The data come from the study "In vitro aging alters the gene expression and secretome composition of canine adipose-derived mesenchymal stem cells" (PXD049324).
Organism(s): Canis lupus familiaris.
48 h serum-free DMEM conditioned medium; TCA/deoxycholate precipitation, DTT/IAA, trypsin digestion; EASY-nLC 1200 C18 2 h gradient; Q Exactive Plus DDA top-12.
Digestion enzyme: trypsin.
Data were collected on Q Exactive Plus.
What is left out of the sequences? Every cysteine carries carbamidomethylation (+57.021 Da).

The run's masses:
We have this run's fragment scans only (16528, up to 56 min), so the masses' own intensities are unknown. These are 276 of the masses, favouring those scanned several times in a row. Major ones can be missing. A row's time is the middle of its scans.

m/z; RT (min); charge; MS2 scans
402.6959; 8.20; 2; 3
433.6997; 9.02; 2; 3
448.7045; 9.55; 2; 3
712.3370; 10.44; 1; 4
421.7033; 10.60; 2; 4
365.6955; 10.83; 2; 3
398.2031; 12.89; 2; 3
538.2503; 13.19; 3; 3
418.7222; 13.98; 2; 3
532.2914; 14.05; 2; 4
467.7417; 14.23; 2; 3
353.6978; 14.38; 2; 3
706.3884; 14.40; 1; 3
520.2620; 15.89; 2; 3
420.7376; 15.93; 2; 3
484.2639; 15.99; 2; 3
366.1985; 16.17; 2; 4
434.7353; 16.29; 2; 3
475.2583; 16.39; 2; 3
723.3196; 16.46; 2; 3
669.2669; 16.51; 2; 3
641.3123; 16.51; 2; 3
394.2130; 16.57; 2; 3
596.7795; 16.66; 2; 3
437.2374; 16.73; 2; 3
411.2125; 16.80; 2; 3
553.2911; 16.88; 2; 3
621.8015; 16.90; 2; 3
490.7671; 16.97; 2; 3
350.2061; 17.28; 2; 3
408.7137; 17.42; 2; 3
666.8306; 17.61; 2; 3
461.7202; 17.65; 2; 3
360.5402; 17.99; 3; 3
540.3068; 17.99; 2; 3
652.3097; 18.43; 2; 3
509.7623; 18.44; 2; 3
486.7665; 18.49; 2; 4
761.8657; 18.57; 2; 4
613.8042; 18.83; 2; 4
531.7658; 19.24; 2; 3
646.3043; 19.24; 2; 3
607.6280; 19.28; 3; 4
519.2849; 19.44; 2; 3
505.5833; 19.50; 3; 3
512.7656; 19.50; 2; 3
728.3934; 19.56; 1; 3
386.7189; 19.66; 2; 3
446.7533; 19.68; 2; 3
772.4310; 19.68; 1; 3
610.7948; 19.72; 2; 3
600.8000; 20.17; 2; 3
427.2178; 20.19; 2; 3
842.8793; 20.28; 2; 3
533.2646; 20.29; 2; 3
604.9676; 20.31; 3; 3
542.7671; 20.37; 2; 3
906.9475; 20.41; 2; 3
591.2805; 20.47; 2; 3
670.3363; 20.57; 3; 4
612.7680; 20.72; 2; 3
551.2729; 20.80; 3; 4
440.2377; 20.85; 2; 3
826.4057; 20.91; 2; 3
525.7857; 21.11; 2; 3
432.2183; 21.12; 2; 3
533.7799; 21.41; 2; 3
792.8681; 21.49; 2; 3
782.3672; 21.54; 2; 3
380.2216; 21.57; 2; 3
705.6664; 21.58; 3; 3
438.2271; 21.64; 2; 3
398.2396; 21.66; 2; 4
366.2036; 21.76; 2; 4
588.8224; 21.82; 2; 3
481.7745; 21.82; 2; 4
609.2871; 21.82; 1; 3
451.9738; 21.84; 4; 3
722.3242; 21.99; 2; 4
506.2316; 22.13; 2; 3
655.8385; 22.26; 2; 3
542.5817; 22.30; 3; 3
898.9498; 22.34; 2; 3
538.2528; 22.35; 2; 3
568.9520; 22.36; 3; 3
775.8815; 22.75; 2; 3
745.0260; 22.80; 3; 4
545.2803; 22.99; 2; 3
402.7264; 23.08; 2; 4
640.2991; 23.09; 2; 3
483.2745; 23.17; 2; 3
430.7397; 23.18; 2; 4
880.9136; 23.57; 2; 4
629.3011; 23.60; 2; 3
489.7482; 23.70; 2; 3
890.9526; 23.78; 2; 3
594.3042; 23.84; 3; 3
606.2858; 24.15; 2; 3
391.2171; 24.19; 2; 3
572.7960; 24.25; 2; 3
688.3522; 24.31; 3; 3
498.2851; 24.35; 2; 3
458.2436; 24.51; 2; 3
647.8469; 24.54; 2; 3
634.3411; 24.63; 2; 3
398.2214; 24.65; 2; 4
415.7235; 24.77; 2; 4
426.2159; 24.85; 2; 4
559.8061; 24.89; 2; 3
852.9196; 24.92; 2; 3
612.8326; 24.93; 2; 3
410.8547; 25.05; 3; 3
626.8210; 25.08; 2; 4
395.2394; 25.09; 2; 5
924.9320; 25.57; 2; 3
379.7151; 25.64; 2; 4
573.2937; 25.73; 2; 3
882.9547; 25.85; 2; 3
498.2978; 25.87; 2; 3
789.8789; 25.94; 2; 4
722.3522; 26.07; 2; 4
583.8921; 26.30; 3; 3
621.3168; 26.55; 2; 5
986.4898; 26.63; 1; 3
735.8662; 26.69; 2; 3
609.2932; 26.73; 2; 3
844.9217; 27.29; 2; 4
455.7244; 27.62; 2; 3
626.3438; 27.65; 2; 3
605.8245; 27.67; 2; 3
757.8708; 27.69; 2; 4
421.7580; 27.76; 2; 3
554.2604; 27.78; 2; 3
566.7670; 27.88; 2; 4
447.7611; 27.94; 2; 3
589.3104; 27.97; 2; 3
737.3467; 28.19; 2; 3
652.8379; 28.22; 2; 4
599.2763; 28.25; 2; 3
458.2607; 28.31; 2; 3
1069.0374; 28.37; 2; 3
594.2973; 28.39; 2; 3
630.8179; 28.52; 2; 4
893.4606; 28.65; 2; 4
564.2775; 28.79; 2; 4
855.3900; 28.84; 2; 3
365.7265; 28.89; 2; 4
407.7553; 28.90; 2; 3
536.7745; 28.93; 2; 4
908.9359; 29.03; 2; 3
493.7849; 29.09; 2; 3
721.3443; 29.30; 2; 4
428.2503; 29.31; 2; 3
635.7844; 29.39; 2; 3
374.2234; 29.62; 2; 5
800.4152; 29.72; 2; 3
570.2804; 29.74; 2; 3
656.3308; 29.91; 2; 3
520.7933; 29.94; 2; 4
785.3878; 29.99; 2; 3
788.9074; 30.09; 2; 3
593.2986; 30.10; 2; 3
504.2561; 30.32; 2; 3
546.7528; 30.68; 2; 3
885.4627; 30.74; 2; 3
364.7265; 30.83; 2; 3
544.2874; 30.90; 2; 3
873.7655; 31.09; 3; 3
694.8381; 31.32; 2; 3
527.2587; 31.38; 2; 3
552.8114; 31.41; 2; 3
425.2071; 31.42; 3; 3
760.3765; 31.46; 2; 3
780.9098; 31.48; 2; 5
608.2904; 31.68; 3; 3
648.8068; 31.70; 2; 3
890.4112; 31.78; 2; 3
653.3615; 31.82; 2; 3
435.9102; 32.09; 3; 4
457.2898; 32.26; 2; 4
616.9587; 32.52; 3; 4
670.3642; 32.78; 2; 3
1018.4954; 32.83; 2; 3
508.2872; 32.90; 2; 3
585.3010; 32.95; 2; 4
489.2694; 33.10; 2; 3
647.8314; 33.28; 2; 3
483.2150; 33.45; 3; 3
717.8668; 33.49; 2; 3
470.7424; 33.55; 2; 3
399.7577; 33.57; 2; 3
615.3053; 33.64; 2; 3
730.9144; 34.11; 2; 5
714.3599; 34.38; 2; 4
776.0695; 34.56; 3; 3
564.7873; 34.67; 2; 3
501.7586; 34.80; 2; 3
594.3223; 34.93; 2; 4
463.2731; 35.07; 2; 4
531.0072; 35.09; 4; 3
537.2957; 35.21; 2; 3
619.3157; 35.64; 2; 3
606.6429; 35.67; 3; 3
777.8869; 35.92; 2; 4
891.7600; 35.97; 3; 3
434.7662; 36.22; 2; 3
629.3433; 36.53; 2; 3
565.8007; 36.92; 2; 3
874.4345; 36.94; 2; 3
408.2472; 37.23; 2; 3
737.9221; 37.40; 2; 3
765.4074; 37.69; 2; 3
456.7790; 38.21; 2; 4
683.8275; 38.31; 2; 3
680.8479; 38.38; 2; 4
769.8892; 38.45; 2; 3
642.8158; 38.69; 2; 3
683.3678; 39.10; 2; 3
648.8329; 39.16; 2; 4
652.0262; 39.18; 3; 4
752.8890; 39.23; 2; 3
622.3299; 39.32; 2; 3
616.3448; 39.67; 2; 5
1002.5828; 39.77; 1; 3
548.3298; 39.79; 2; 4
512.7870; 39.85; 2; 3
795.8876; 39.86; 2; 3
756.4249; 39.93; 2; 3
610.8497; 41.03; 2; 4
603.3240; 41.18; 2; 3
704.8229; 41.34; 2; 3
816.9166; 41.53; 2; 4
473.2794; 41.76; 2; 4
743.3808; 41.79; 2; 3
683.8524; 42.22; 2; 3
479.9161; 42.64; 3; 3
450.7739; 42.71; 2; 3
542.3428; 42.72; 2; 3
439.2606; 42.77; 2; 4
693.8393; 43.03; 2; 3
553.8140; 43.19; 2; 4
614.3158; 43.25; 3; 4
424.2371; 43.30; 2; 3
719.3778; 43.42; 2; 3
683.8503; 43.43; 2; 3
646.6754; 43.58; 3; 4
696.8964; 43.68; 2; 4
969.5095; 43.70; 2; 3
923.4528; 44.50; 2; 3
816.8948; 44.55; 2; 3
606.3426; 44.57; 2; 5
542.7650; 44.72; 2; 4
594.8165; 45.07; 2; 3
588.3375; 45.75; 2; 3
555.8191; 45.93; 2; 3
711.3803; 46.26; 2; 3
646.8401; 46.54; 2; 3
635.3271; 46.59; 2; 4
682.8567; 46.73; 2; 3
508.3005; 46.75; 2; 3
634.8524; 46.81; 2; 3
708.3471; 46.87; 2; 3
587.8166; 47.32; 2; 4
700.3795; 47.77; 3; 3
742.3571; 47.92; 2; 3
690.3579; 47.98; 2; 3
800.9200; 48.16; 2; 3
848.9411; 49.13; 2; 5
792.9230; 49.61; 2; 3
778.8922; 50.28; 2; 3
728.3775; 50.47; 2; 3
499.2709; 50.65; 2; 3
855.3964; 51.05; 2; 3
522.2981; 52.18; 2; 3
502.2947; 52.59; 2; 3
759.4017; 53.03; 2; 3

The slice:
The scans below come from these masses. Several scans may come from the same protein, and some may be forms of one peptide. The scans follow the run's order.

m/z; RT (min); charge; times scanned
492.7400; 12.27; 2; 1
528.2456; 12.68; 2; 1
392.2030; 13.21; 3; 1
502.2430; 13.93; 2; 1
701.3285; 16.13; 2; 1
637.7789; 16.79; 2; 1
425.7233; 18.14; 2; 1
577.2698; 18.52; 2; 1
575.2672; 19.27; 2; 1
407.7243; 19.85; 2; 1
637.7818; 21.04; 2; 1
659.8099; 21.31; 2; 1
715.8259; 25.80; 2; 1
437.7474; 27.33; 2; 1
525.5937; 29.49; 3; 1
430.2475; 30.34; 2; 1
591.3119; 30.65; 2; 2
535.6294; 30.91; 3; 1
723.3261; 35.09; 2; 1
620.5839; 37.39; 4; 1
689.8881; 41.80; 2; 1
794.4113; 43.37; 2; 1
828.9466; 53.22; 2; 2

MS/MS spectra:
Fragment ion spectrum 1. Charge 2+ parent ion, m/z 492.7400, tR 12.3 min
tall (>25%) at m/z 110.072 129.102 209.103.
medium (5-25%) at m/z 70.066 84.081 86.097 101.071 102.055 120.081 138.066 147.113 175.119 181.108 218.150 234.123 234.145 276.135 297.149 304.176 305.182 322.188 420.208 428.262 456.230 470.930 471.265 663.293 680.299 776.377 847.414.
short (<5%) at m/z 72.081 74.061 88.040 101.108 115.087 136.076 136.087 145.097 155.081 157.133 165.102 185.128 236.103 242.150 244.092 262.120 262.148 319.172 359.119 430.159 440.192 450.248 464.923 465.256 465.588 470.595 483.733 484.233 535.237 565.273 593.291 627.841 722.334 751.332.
Possible peptides:
1. HAIQDDASK, probability 0.99
Identified fragments: 147.113 y1, 234.145 y2, 305.182 y3, 420.208 y4, 535.237 y5, 663.293 y6, 776.377 y7, 847.414 y8, 209.103 b2, 322.188 b3, 450.248 b4, 565.273 b5, 680.299 b6, 751.332 b7, 129.102 y1-H2O, 304.176 b3-H2O, 181.108 a2, 483.733 precursor-H2O^2, 157.133 AI-CO internal, 185.128 AI internal, 242.150 IQ internal, 244.092 QD internal, 359.119 QDD internal, 430.159 QDDA internal, 84.081 imm K-NH3, 86.097 imm L/I, 88.040 imm D, 101.071 imm Q, 101.108 imm K, 110.072 imm H, 484.233 precursor-H2O^2+i

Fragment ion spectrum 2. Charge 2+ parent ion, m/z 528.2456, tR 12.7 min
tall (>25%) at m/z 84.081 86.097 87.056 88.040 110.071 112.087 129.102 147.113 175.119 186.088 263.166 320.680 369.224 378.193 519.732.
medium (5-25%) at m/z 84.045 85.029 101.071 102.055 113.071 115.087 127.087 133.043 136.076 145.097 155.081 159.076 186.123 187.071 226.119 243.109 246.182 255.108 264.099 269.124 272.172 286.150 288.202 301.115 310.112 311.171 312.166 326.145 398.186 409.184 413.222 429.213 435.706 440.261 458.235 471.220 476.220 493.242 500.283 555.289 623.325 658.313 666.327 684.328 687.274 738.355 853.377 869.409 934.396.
Possible peptides:
1. NADDDRPPR, probability 0.99
Identified fragments: 175.119 y1, 272.172 y2, 369.224 y3, 263.166 y4^2, 320.680 y5^2, 378.193 y6^2, 435.706 y7^2, 186.088 b2, 301.115 b3, 687.274 b6, 623.325 y5-NH3, 312.166 y5-NH3^2, 738.355 y6-NH3, 853.377 y7-NH3, 87.056 a1, 519.732 precursor-NH3^2, 159.076 AD-CO internal, 187.071 AD internal, 88.040 imm D, 112.087 imm R-NH3

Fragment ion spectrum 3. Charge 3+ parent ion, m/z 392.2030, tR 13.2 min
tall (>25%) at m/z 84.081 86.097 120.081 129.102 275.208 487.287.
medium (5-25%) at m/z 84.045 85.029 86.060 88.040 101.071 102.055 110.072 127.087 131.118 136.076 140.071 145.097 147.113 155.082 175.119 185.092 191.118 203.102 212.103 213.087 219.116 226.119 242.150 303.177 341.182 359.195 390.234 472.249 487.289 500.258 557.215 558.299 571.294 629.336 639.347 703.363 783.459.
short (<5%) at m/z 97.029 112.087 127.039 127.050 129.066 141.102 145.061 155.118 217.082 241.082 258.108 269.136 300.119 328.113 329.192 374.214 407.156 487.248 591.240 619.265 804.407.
Possible peptides:
1. LQETTDPDKK, probability 0.99
Identified fragments: 147.113 y1, 275.208 y2, 390.234 y3, 487.287 y4, 703.363 y6, 804.407 y7, 242.150 b2, 129.102 y1-H2O, 328.113 DPD internal, 341.182 PDK internal, 84.045 imm E-H2O, 84.081 imm K-NH3, 86.097 imm L/I, 88.040 imm D, 101.071 imm Q, 102.055 imm E

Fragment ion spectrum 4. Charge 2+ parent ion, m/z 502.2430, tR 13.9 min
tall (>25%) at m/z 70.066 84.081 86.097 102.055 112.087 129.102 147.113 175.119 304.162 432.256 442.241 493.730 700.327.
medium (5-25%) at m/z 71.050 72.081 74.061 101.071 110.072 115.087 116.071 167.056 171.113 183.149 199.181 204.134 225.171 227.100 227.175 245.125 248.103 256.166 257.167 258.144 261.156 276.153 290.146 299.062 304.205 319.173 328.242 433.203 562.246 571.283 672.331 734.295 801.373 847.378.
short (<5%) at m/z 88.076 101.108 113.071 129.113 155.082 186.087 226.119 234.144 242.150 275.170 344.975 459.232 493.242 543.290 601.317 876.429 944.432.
Possible peptides:
1. RLGDEEER, probability 0.99
Identified fragments: 175.119 y1, 304.162 y2, 433.203 y3, 562.246 y4, 734.295 y6, 847.378 y7, 442.241 b4, 571.283 b5, 700.327 b6, 129.113 a1, 543.290 a5, 672.331 a6, 493.242 precursor-H2O^2, 493.730 precursor-NH3^2, 86.097 imm L/I, 102.055 imm E, 112.087 imm R-NH3

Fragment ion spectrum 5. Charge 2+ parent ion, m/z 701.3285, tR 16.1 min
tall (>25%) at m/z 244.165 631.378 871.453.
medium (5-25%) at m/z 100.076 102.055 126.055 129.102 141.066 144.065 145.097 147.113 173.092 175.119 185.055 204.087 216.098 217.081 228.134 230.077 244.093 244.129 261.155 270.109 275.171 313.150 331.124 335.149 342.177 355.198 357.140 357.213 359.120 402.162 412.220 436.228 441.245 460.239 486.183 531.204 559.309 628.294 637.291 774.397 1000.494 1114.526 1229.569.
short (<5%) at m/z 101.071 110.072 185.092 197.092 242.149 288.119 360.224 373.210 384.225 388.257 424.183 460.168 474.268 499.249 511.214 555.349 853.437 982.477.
Possible peptides:
1. ATDNEPSQVSEPK, probability 0.99
Identified fragments: 147.113 y1, 244.165 y2, 373.210 y3, 460.239 y4, 559.309 y5, 774.397 y7, 871.453 y8, 436.228 y8^2, 1000.494 y9, 1114.526 y10, 1229.569 y11, 173.092 b2, 288.119 b3, 402.162 b4, 531.204 b5, 129.102 y1-H2O, 355.198 y3-H2O, 853.437 y8-H2O, 982.477 y9-H2O, 270.109 b3-H2O, 145.097 a2, 185.092 PS internal, 216.098 SQ internal, 217.081 TD internal, 228.134 QV internal, 230.077 DN internal, 244.093 NE internal, 313.150 PSQ internal, 331.124 TDN internal, 359.120 DNE internal, 412.220 PSQV internal, 460.168 TDNE internal, 499.249 PSQVS internal, 628.294 PSQVSE internal, 101.071 imm Q, 102.055 imm E

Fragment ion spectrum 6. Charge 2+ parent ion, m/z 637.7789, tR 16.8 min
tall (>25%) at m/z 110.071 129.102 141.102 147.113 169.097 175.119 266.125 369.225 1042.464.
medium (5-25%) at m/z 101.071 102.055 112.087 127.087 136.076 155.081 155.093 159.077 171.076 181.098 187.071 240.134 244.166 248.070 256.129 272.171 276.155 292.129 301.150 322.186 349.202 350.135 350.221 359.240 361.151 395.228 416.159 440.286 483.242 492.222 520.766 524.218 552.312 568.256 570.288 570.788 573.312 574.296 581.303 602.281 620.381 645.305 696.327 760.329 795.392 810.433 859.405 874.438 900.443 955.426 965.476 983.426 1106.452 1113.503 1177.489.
Possible peptides:
1. PASCVDM[Oxidation]EPPR, probability 0.99
Identified fragments: 175.119 y1, 272.171 y2, 369.225 y3, 645.305 y5, 760.329 y6, 859.405 y7, 1106.452 y9, 1177.489 y10, 169.097 b2, 256.129 b3, 416.159 b4, 581.303 y5-CH4SO, 696.327 y6-CH4SO, 955.426 y8-CH4SO, 1042.464 y9-CH4SO, 1113.503 y10-CH4SO, 141.102 a2, 102.055 imm E, 112.087 imm R-NH3

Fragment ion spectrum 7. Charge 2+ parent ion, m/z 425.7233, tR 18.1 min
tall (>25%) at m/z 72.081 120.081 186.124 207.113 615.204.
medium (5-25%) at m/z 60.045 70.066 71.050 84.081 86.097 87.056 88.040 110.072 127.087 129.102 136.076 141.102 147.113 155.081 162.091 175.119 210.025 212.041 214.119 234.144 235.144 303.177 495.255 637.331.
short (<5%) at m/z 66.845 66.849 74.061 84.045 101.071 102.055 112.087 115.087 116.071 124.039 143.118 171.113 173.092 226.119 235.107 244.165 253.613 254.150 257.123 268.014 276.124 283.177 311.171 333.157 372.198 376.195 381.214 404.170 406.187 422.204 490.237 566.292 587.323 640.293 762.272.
Possible peptides:
1. NVAAGGFSK, probability 0.99
Identified fragments: 147.113 y1, 234.144 y2, 381.214 y3, 495.255 y5, 566.292 y6, 637.331 y7, 214.119 b2, 129.102 y1-H2O, 87.056 a1, 186.124 a2, 257.123 AAGG internal, 333.157 AGGF internal, 60.045 imm S, 72.081 imm V, 84.081 imm K-NH3, 120.081 imm F

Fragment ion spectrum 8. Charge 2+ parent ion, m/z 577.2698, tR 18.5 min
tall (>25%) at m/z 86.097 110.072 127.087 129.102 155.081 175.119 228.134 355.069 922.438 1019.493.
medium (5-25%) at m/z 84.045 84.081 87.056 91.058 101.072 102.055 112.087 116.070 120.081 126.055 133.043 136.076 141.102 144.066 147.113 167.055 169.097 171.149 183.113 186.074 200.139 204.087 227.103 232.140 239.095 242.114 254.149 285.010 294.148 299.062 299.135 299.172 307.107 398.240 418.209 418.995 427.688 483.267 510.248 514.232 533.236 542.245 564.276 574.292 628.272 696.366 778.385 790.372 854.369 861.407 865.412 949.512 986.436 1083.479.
Possible peptides:
1. LNAPENGYM[Oxidation]K isolated at M+1, probability 0.90
Identified fragments: 147.113 y1, 294.148 y2, 514.232 y4, 628.272 y5, 854.369 y7, 427.688 y7^2, 228.134 b2, 299.172 b3, 129.102 y1-H2O, 564.276 y5-CH4SO, 790.372 y7-CH4SO, 861.407 y8-CH4SO, 200.139 a2, 84.045 imm E-H2O, 84.081 imm K-NH3, 86.097 imm L/I, 87.056 imm N, 102.055 imm E, 136.076 imm Y

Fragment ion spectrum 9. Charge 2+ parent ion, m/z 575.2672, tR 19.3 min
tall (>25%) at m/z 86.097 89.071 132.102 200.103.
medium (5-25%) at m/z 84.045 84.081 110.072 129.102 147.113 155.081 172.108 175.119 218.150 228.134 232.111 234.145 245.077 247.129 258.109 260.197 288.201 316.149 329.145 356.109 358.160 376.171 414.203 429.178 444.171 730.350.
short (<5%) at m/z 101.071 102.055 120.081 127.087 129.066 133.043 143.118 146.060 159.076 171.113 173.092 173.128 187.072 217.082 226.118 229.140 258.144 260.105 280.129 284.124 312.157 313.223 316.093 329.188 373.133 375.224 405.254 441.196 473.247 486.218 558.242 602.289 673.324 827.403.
Possible peptides: no confident match

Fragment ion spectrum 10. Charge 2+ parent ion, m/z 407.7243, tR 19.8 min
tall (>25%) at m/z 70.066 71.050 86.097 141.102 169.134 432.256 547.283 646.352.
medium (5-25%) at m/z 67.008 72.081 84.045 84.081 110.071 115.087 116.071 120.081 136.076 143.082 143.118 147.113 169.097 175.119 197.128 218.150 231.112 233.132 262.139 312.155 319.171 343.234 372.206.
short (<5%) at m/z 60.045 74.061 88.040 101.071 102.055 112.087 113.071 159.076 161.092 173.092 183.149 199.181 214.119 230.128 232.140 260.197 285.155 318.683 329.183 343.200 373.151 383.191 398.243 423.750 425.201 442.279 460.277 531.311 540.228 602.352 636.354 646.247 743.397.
Possible peptides:
1. APVDISGR, probability 0.99
Identified fragments: 175.119 y1, 232.140 y2, 319.171 y3, 432.256 y4, 547.283 y5, 646.352 y6, 743.397 y7, 372.206 y7^2, 169.097 b2, 383.191 b4, 141.102 a2, 169.134 PV-CO internal, 197.128 PV internal, 312.155 PVD internal, 60.045 imm S, 70.066 imm P, 72.081 imm V, 86.097 imm L/I, 88.040 imm D, 112.087 imm R-NH3

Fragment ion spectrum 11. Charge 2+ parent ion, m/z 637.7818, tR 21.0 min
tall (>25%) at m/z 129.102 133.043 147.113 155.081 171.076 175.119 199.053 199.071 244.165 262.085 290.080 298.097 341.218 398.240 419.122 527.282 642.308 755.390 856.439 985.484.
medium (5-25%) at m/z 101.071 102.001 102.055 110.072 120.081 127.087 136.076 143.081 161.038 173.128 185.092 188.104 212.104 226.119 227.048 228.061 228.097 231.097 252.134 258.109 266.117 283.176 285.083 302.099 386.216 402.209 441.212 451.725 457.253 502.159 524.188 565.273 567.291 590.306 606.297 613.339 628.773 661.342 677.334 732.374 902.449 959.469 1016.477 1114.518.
Possible peptides:
1. CEETLDEGPPK, probability 0.99
Identified fragments: 147.113 y1, 244.165 y2, 341.218 y3, 398.240 y4, 527.282 y5, 642.308 y6, 755.390 y7, 856.439 y8, 985.484 y9, 1114.518 y10, 290.080 b2, 419.122 b3, 129.102 y1-H2O, 502.159 b4-H2O, 133.043 a1, 262.085 a2, 628.773 precursor-H2O^2, 127.087 GP-CO internal, 155.081 GP internal, 231.097 ET internal, 252.134 GPP internal, 302.099 DEG internal, 102.055 imm E

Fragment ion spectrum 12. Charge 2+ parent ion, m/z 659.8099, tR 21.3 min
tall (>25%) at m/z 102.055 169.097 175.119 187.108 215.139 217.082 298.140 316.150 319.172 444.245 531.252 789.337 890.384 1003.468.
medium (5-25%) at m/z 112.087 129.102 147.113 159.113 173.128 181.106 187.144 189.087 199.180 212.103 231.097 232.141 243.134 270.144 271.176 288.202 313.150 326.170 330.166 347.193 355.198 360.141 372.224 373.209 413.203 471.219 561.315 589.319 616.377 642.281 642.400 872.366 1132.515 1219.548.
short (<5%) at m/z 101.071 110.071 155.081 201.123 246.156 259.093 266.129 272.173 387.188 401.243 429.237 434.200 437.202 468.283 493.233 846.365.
Possible peptides:
1. VSELTEEPDSGR, probability 0.99
Identified fragments: 175.119 y1, 232.141 y2, 319.172 y3, 434.200 y4, 531.252 y5, 789.337 y7, 890.384 y8, 1003.468 y9, 1132.515 y10, 1219.548 y11, 187.108 b2, 316.150 b3, 429.237 b4, 642.281 y6-H2O, 872.366 y8-H2O, 493.233 y9-H2O^2, 169.097 b2-H2O, 298.140 b3-H2O, 159.113 a2, 187.144 LT-CO internal, 189.087 SE-CO internal, 215.139 LT internal, 217.082 SE internal, 231.097 TE internal, 243.134 EL internal, 259.093 EE internal, 330.166 SEL internal, 360.141 TEE internal, 102.055 imm E, 112.087 imm R-NH3

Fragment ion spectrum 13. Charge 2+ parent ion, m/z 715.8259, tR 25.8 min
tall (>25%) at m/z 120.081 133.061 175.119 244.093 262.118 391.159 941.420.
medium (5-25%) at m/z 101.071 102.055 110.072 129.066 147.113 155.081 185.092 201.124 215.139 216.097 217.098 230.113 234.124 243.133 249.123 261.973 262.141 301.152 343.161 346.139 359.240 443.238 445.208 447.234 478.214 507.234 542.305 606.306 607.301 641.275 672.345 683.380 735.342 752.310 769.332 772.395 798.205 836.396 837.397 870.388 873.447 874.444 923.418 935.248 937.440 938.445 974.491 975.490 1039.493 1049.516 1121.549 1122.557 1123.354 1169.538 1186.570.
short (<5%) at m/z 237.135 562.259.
Possible peptides:
1. FNEVATQYSEDK, probability 0.99
Identified fragments: 147.113 y1, 262.141 y2, 478.214 y4, 641.275 y5, 769.332 y6, 870.388 y7, 941.420 y8, 1169.538 y10, 262.118 b2, 391.159 b3, 752.310 y6-NH3, 923.418 y8-H2O, 234.124 a2, 301.152 ATQ internal, 343.161 NEV internal, 101.071 imm Q, 102.055 imm E, 120.081 imm F

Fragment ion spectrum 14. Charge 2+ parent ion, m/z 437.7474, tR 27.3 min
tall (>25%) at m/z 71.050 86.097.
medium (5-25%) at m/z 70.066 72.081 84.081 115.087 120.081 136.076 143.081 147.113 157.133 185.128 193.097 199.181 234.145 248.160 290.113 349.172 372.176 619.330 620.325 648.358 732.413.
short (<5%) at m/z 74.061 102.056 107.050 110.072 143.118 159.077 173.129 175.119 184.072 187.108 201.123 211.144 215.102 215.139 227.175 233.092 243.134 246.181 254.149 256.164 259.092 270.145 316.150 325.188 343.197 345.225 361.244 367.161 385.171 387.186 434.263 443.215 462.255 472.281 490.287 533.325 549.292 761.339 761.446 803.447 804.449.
Possible peptides:
1. AALEELTK, probability 0.99
Identified fragments: 147.113 y1, 248.160 y2, 361.244 y3, 490.287 y4, 619.330 y5, 732.413 y6, 803.447 y7, 143.081 b2, 256.164 b3, 115.087 a2, 157.133 AL-CO internal, 185.128 AL internal, 215.139 LT internal, 243.134 LE internal, 259.092 EE internal, 372.176 LEE internal, 443.215 ALEE internal, 74.061 imm T, 84.081 imm K-NH3, 86.097 imm L/I, 102.056 imm E

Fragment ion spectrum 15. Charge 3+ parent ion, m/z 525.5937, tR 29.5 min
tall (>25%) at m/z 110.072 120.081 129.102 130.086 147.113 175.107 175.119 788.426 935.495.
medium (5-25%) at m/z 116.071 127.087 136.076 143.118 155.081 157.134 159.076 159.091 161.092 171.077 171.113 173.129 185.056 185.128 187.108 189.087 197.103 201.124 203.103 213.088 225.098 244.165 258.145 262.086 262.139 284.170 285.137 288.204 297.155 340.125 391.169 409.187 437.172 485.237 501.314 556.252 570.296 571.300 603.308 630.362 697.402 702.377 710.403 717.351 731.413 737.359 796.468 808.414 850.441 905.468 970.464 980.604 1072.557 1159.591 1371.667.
Possible peptides:
1. TTPDSHFGTENVLR isolated at M+1, probability 0.99
Identified fragments: 175.119 y1, 288.204 y2, 501.314 y4, 630.362 y5, 731.413 y6, 788.426 y7, 935.495 y8, 1072.557 y9, 1159.591 y10, 1371.667 y12, 203.103 b2, 571.300 y10-H2O^2, 175.107 a2, 340.125 DSH internal, 110.072 imm H, 120.081 imm F

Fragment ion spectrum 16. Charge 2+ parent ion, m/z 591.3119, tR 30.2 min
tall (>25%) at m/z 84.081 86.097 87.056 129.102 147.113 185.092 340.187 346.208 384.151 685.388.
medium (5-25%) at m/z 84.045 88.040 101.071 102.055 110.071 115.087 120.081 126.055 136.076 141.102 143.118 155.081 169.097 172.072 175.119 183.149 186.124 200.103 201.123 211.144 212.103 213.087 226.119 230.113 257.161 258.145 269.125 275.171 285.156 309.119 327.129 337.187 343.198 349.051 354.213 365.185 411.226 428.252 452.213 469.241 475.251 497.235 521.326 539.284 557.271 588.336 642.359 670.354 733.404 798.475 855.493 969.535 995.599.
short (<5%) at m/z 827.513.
Possible peptides:
1. DPNGLPLEAQK, probability 0.99
Identified fragments: 147.113 y1, 275.171 y2, 346.208 y3, 475.251 y4, 588.336 y5, 685.388 y6, 343.198 y6^2, 798.475 y7, 855.493 y8, 428.252 y8^2, 969.535 y9, 213.087 b2, 327.129 b3, 384.151 b4, 497.235 b5, 129.102 y1-H2O, 257.161 y2-H2O, 258.145 y2-NH3, 309.119 b3-H2O, 88.040 a1, 185.092 a2, 469.241 a5, 172.072 NG internal, 183.149 LP-CO internal, 200.103 AQ internal, 211.144 LP internal, 212.103 PN internal, 269.125 PNG internal, 285.156 NGL internal, 340.187 PLE internal, 411.226 PLEA internal, 539.284 PLEAQ internal, 84.045 imm E-H2O, 84.081 imm K-NH3, 86.097 imm L/I, 87.056 imm N, 101.071 imm Q, 102.055 imm E

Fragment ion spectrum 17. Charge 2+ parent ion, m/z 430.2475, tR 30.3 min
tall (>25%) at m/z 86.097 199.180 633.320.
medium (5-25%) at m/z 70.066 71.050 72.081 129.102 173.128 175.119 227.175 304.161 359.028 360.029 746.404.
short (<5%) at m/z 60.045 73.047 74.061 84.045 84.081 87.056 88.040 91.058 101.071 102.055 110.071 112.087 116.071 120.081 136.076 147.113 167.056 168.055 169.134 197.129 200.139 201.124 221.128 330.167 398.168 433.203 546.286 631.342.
Possible peptides:
1. ILSLEER, probability 0.99
Identified fragments: 175.119 y1, 304.161 y2, 433.203 y3, 546.286 y4, 633.320 y5, 746.404 y6, 227.175 b2, 199.180 a2, 173.128 LS-CO internal, 201.124 LS internal, 330.167 SLE internal, 60.045 imm S, 84.045 imm E-H2O, 86.097 imm L/I, 102.055 imm E, 112.087 imm R-NH3

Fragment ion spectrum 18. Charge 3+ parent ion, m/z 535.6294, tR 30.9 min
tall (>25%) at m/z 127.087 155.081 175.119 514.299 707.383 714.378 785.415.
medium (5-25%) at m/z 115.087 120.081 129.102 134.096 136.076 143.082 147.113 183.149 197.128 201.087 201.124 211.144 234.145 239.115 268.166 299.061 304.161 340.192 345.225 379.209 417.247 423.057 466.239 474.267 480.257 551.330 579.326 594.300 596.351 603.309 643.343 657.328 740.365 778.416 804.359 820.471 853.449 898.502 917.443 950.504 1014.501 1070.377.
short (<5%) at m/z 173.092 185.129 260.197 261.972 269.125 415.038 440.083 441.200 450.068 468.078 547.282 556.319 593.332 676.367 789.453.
Possible peptides:
1. IQHTVQLAAEPLER, probability 0.99
Identified fragments: 175.119 y1, 304.161 y2, 417.247 y3, 514.299 y4, 643.343 y5, 714.378 y6, 785.415 y7, 898.502 y8, 379.209 b3, 480.257 b4, 579.326 b5, 707.383 b6, 820.471 b7, 551.330 a5, 115.087 AA-CO internal, 143.082 AA internal, 173.092 AE-CO internal, 183.149 PL-CO internal, 185.129 LA internal, 201.087 AE internal, 201.124 TV internal, 211.144 PL internal, 239.115 HT internal, 466.239 QHTV internal
Likely also present: GPLM[Oxidation]M[Oxidation]YISK, charge 2, m/z 536.26; its peaks: 147.113 y1, 155.081 b2, 234.145 y2, 268.166 b3, 657.328 y5, 804.359 y6, 917.443 y7, 1014.501 y8

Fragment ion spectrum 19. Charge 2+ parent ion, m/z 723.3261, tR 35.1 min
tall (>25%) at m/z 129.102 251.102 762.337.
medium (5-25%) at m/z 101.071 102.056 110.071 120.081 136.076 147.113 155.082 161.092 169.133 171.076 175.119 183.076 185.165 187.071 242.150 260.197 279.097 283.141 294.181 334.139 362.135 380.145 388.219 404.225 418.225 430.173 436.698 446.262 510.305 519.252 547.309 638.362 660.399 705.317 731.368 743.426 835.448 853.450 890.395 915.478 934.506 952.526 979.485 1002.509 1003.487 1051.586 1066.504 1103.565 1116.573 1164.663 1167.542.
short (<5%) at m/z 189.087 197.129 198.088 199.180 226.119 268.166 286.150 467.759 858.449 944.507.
Possible peptides:
1. DYTSGDM[Oxidation]LTGELK, probability 0.99
Identified fragments: 147.113 y1, 260.197 y2, 446.262 y4, 547.309 y5, 660.399 y6, 979.485 y9, 1066.504 y10, 279.097 b2, 380.145 b3, 129.102 y1-H2O, 743.426 y7-CH4SO, 915.478 y9-CH4SO, 1002.509 y10-CH4SO, 1103.565 y11-CH4SO, 362.135 b3-H2O, 251.102 a2, 102.056 imm E, 136.076 imm Y

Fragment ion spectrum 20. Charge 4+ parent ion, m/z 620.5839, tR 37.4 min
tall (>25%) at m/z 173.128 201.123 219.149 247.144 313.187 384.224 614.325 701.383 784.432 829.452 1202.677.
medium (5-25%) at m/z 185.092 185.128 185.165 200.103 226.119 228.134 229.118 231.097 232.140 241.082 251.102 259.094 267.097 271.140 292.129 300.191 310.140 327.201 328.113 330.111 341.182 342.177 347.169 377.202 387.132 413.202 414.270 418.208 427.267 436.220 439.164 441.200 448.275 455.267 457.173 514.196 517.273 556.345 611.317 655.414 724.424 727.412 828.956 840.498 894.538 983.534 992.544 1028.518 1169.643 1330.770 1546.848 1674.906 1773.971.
Possible peptides: unassigned

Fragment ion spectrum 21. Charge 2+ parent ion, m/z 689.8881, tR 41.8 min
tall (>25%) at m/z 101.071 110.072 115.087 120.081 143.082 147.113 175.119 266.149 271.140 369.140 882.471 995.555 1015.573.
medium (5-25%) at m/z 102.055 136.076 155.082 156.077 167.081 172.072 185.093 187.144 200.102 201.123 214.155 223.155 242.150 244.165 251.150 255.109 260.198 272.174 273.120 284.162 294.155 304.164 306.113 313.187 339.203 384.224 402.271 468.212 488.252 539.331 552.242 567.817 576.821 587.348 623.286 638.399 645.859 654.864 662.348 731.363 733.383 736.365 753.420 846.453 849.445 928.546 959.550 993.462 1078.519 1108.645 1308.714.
Possible peptides:
1. AAQLLEDVHAALK, probability 0.99
Identified fragments: 147.113 y1, 260.198 y2, 402.271 y4, 539.331 y5, 638.399 y6, 753.420 y7, 882.471 y8, 995.555 y9, 1108.645 y10, 143.082 b2, 271.140 b3, 384.224 b4, 645.859 y12-NH3^2, 115.087 a2, 313.187 AQL internal, 101.071 imm Q, 102.055 imm E, 110.072 imm H

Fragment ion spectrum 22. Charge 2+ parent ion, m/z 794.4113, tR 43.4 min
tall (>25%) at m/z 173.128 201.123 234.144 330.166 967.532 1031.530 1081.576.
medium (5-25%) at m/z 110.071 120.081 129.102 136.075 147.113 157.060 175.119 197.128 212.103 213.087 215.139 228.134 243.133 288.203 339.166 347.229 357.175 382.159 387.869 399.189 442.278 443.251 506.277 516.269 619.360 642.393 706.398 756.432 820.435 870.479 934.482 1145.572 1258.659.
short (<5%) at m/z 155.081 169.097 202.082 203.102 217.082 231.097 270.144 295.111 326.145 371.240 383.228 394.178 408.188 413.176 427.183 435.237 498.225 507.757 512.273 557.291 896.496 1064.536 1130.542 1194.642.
Possible peptides:
1. SLELNPNNSIAM[Oxidation]LR, probability 0.99
Identified fragments: 175.119 y1, 288.203 y2, 435.237 y3, 506.277 y4, 619.360 y5, 706.398 y6, 820.435 y7, 934.482 y8, 1031.530 y9, 516.269 y9^2, 1145.572 y10, 1258.659 y11, 201.123 b2, 330.166 b3, 443.251 b4, 557.291 b5, 371.240 y3-CH4SO, 442.278 y4-CH4SO, 642.393 y6-CH4SO, 756.432 y7-CH4SO, 870.479 y8-CH4SO, 967.532 y9-CH4SO, 507.757 y9-NH3^2, 1081.576 y10-CH4SO, 1064.536 b10-H2O, 173.128 a2, 202.082 NS internal, 212.103 NP internal, 215.139 LE-CO internal, 228.134 LN internal, 243.133 LE internal, 326.145 NPN internal, 339.166 ELN-H2O internal, 357.175 ELN internal, 413.176 PNNS internal

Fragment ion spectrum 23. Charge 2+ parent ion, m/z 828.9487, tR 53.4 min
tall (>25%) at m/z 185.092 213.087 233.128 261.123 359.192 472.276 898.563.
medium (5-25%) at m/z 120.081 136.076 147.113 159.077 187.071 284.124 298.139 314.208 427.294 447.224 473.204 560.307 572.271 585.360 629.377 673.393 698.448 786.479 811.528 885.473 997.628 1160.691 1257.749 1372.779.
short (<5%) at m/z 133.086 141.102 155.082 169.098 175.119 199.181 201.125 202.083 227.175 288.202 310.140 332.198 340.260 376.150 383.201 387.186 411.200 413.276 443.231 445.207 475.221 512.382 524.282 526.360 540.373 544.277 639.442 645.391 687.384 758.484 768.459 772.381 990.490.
Possible peptides:
1. DAPDPYVSLLLLPDK isolated at M+1, probability 0.99
Identified fragments: 147.113 y1, 359.192 y3, 472.276 y4, 585.360 y5, 698.448 y6, 811.528 y7, 898.563 y8, 997.628 y9, 1160.691 y10, 1257.749 y11, 629.377 y11^2, 1372.779 y12, 187.071 b2, 284.124 b3, 159.077 a2, 141.102 AP-CO internal, 169.098 AP internal, 185.092 PD-CO internal, 199.181 LL-CO internal, 201.125 SL internal, 213.087 PD internal, 227.175 LL internal, 233.128 PY-CO internal, 261.123 PY internal, 310.140 PDP internal, 314.208 SLL internal, 340.260 LLL internal, 376.150 DPY internal, 413.276 VSLL internal, 427.294 SLLL internal, 447.224 PYVS internal, 473.204 PDPY internal, 475.221 DPYV internal, 560.307 PYVSL internal, 572.271 PDPYV internal, 673.393 PYVSLL internal, 136.076 imm Y

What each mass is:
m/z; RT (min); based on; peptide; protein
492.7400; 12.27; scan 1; HAIQDDASK; EMILIN2
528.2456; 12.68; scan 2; NADDDRPPR; EIF3A
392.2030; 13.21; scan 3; LQETTDPDKK; CARS1
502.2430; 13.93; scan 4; RLGDEEER; EIF3A
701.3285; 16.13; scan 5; ATDNEPSQVSEPK; EMILIN2
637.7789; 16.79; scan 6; PASCVDM[Oxidation]EPPR; Sushi repeat containing protein X-linked (A0A8C0MY84)
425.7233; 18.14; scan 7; NVAAGGFSK; EMILIN2
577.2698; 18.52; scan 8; LNAPENGYM[Oxidation]K isolated at M+1; Sushi repeat containing protein X-linked (A0A8C0MY84)
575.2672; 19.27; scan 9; unknown; -
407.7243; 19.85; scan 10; APVDISGR; CARS1
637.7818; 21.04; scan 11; CEETLDEGPPK; FKBP3
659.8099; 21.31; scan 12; VSELTEEPDSGR; WFIKKN2
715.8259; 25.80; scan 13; FNEVATQYSEDK; Peptidyl-prolyl cis-trans isomerase (A0A8C0RP48)
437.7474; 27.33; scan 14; AALEELTK; SUGT1
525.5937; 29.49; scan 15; TTPDSHFGTENVLR isolated at M+1; Extended synaptotagmin-1 (A0A8C0NRB9)
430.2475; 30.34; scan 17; ILSLEER; EMILIN2
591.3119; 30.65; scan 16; DPNGLPLEAQK; RBP4
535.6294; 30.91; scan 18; IQHTVQLAAEPLER; CARS1
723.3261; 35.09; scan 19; DYTSGDM[Oxidation]LTGELK; WARS1
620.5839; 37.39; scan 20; unknown; -
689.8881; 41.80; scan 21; AAQLLEDVHAALK; CARS1
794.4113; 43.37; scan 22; SLELNPNNSIAM[Oxidation]LR; SUGT1
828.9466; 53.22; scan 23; DAPDPYVSLLLLPDK isolated at M+1; Extended synaptotagmin-1 (A0A8C0NRB9)

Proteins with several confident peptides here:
- Scans 1, 5, 7 and 17: 4 peptides of EMILIN-2 (EMILIN2, A0A8C0RW19). These scans cover residues 2100-2112, 2172-2180, 2454-2460 and 2596-2604 of its 3047 residues.
- Scans 2 and 4: 2 peptides of Eukaryotic translation initiation factor 3 subunit A (EIF3A, A0A8C0Z702). These scans cover residues 939-946 and 991-999 of its 1350 residues.
- Scans 3, 10, 18 and 21: 4 peptides of Cysteine--tRNA ligase, cytoplasmic (CARS1, A0A8C0PGU1). These scans cover residues 205-217, 223-232, 238-251 and 555-562 of its 831 residues.
- Scans 6 and 8: 2 peptides of Sushi repeat containing protein X-linked (A0A8C0MY84). These scans cover residues 138-148 and 232-241 of its 431 residues.
- Scans 14 and 22: 2 peptides of Protein SGT1 homolog (SUGT1, A0A8I3ND03). These scans cover residues 29-36 and 71-84 of its 337 residues.
- Scans 15 and 23: 2 peptides of Extended synaptotagmin-1 (A0A8C0NRB9). These scans cover residues 739-752 and 1107-1121 of its 1207 residues.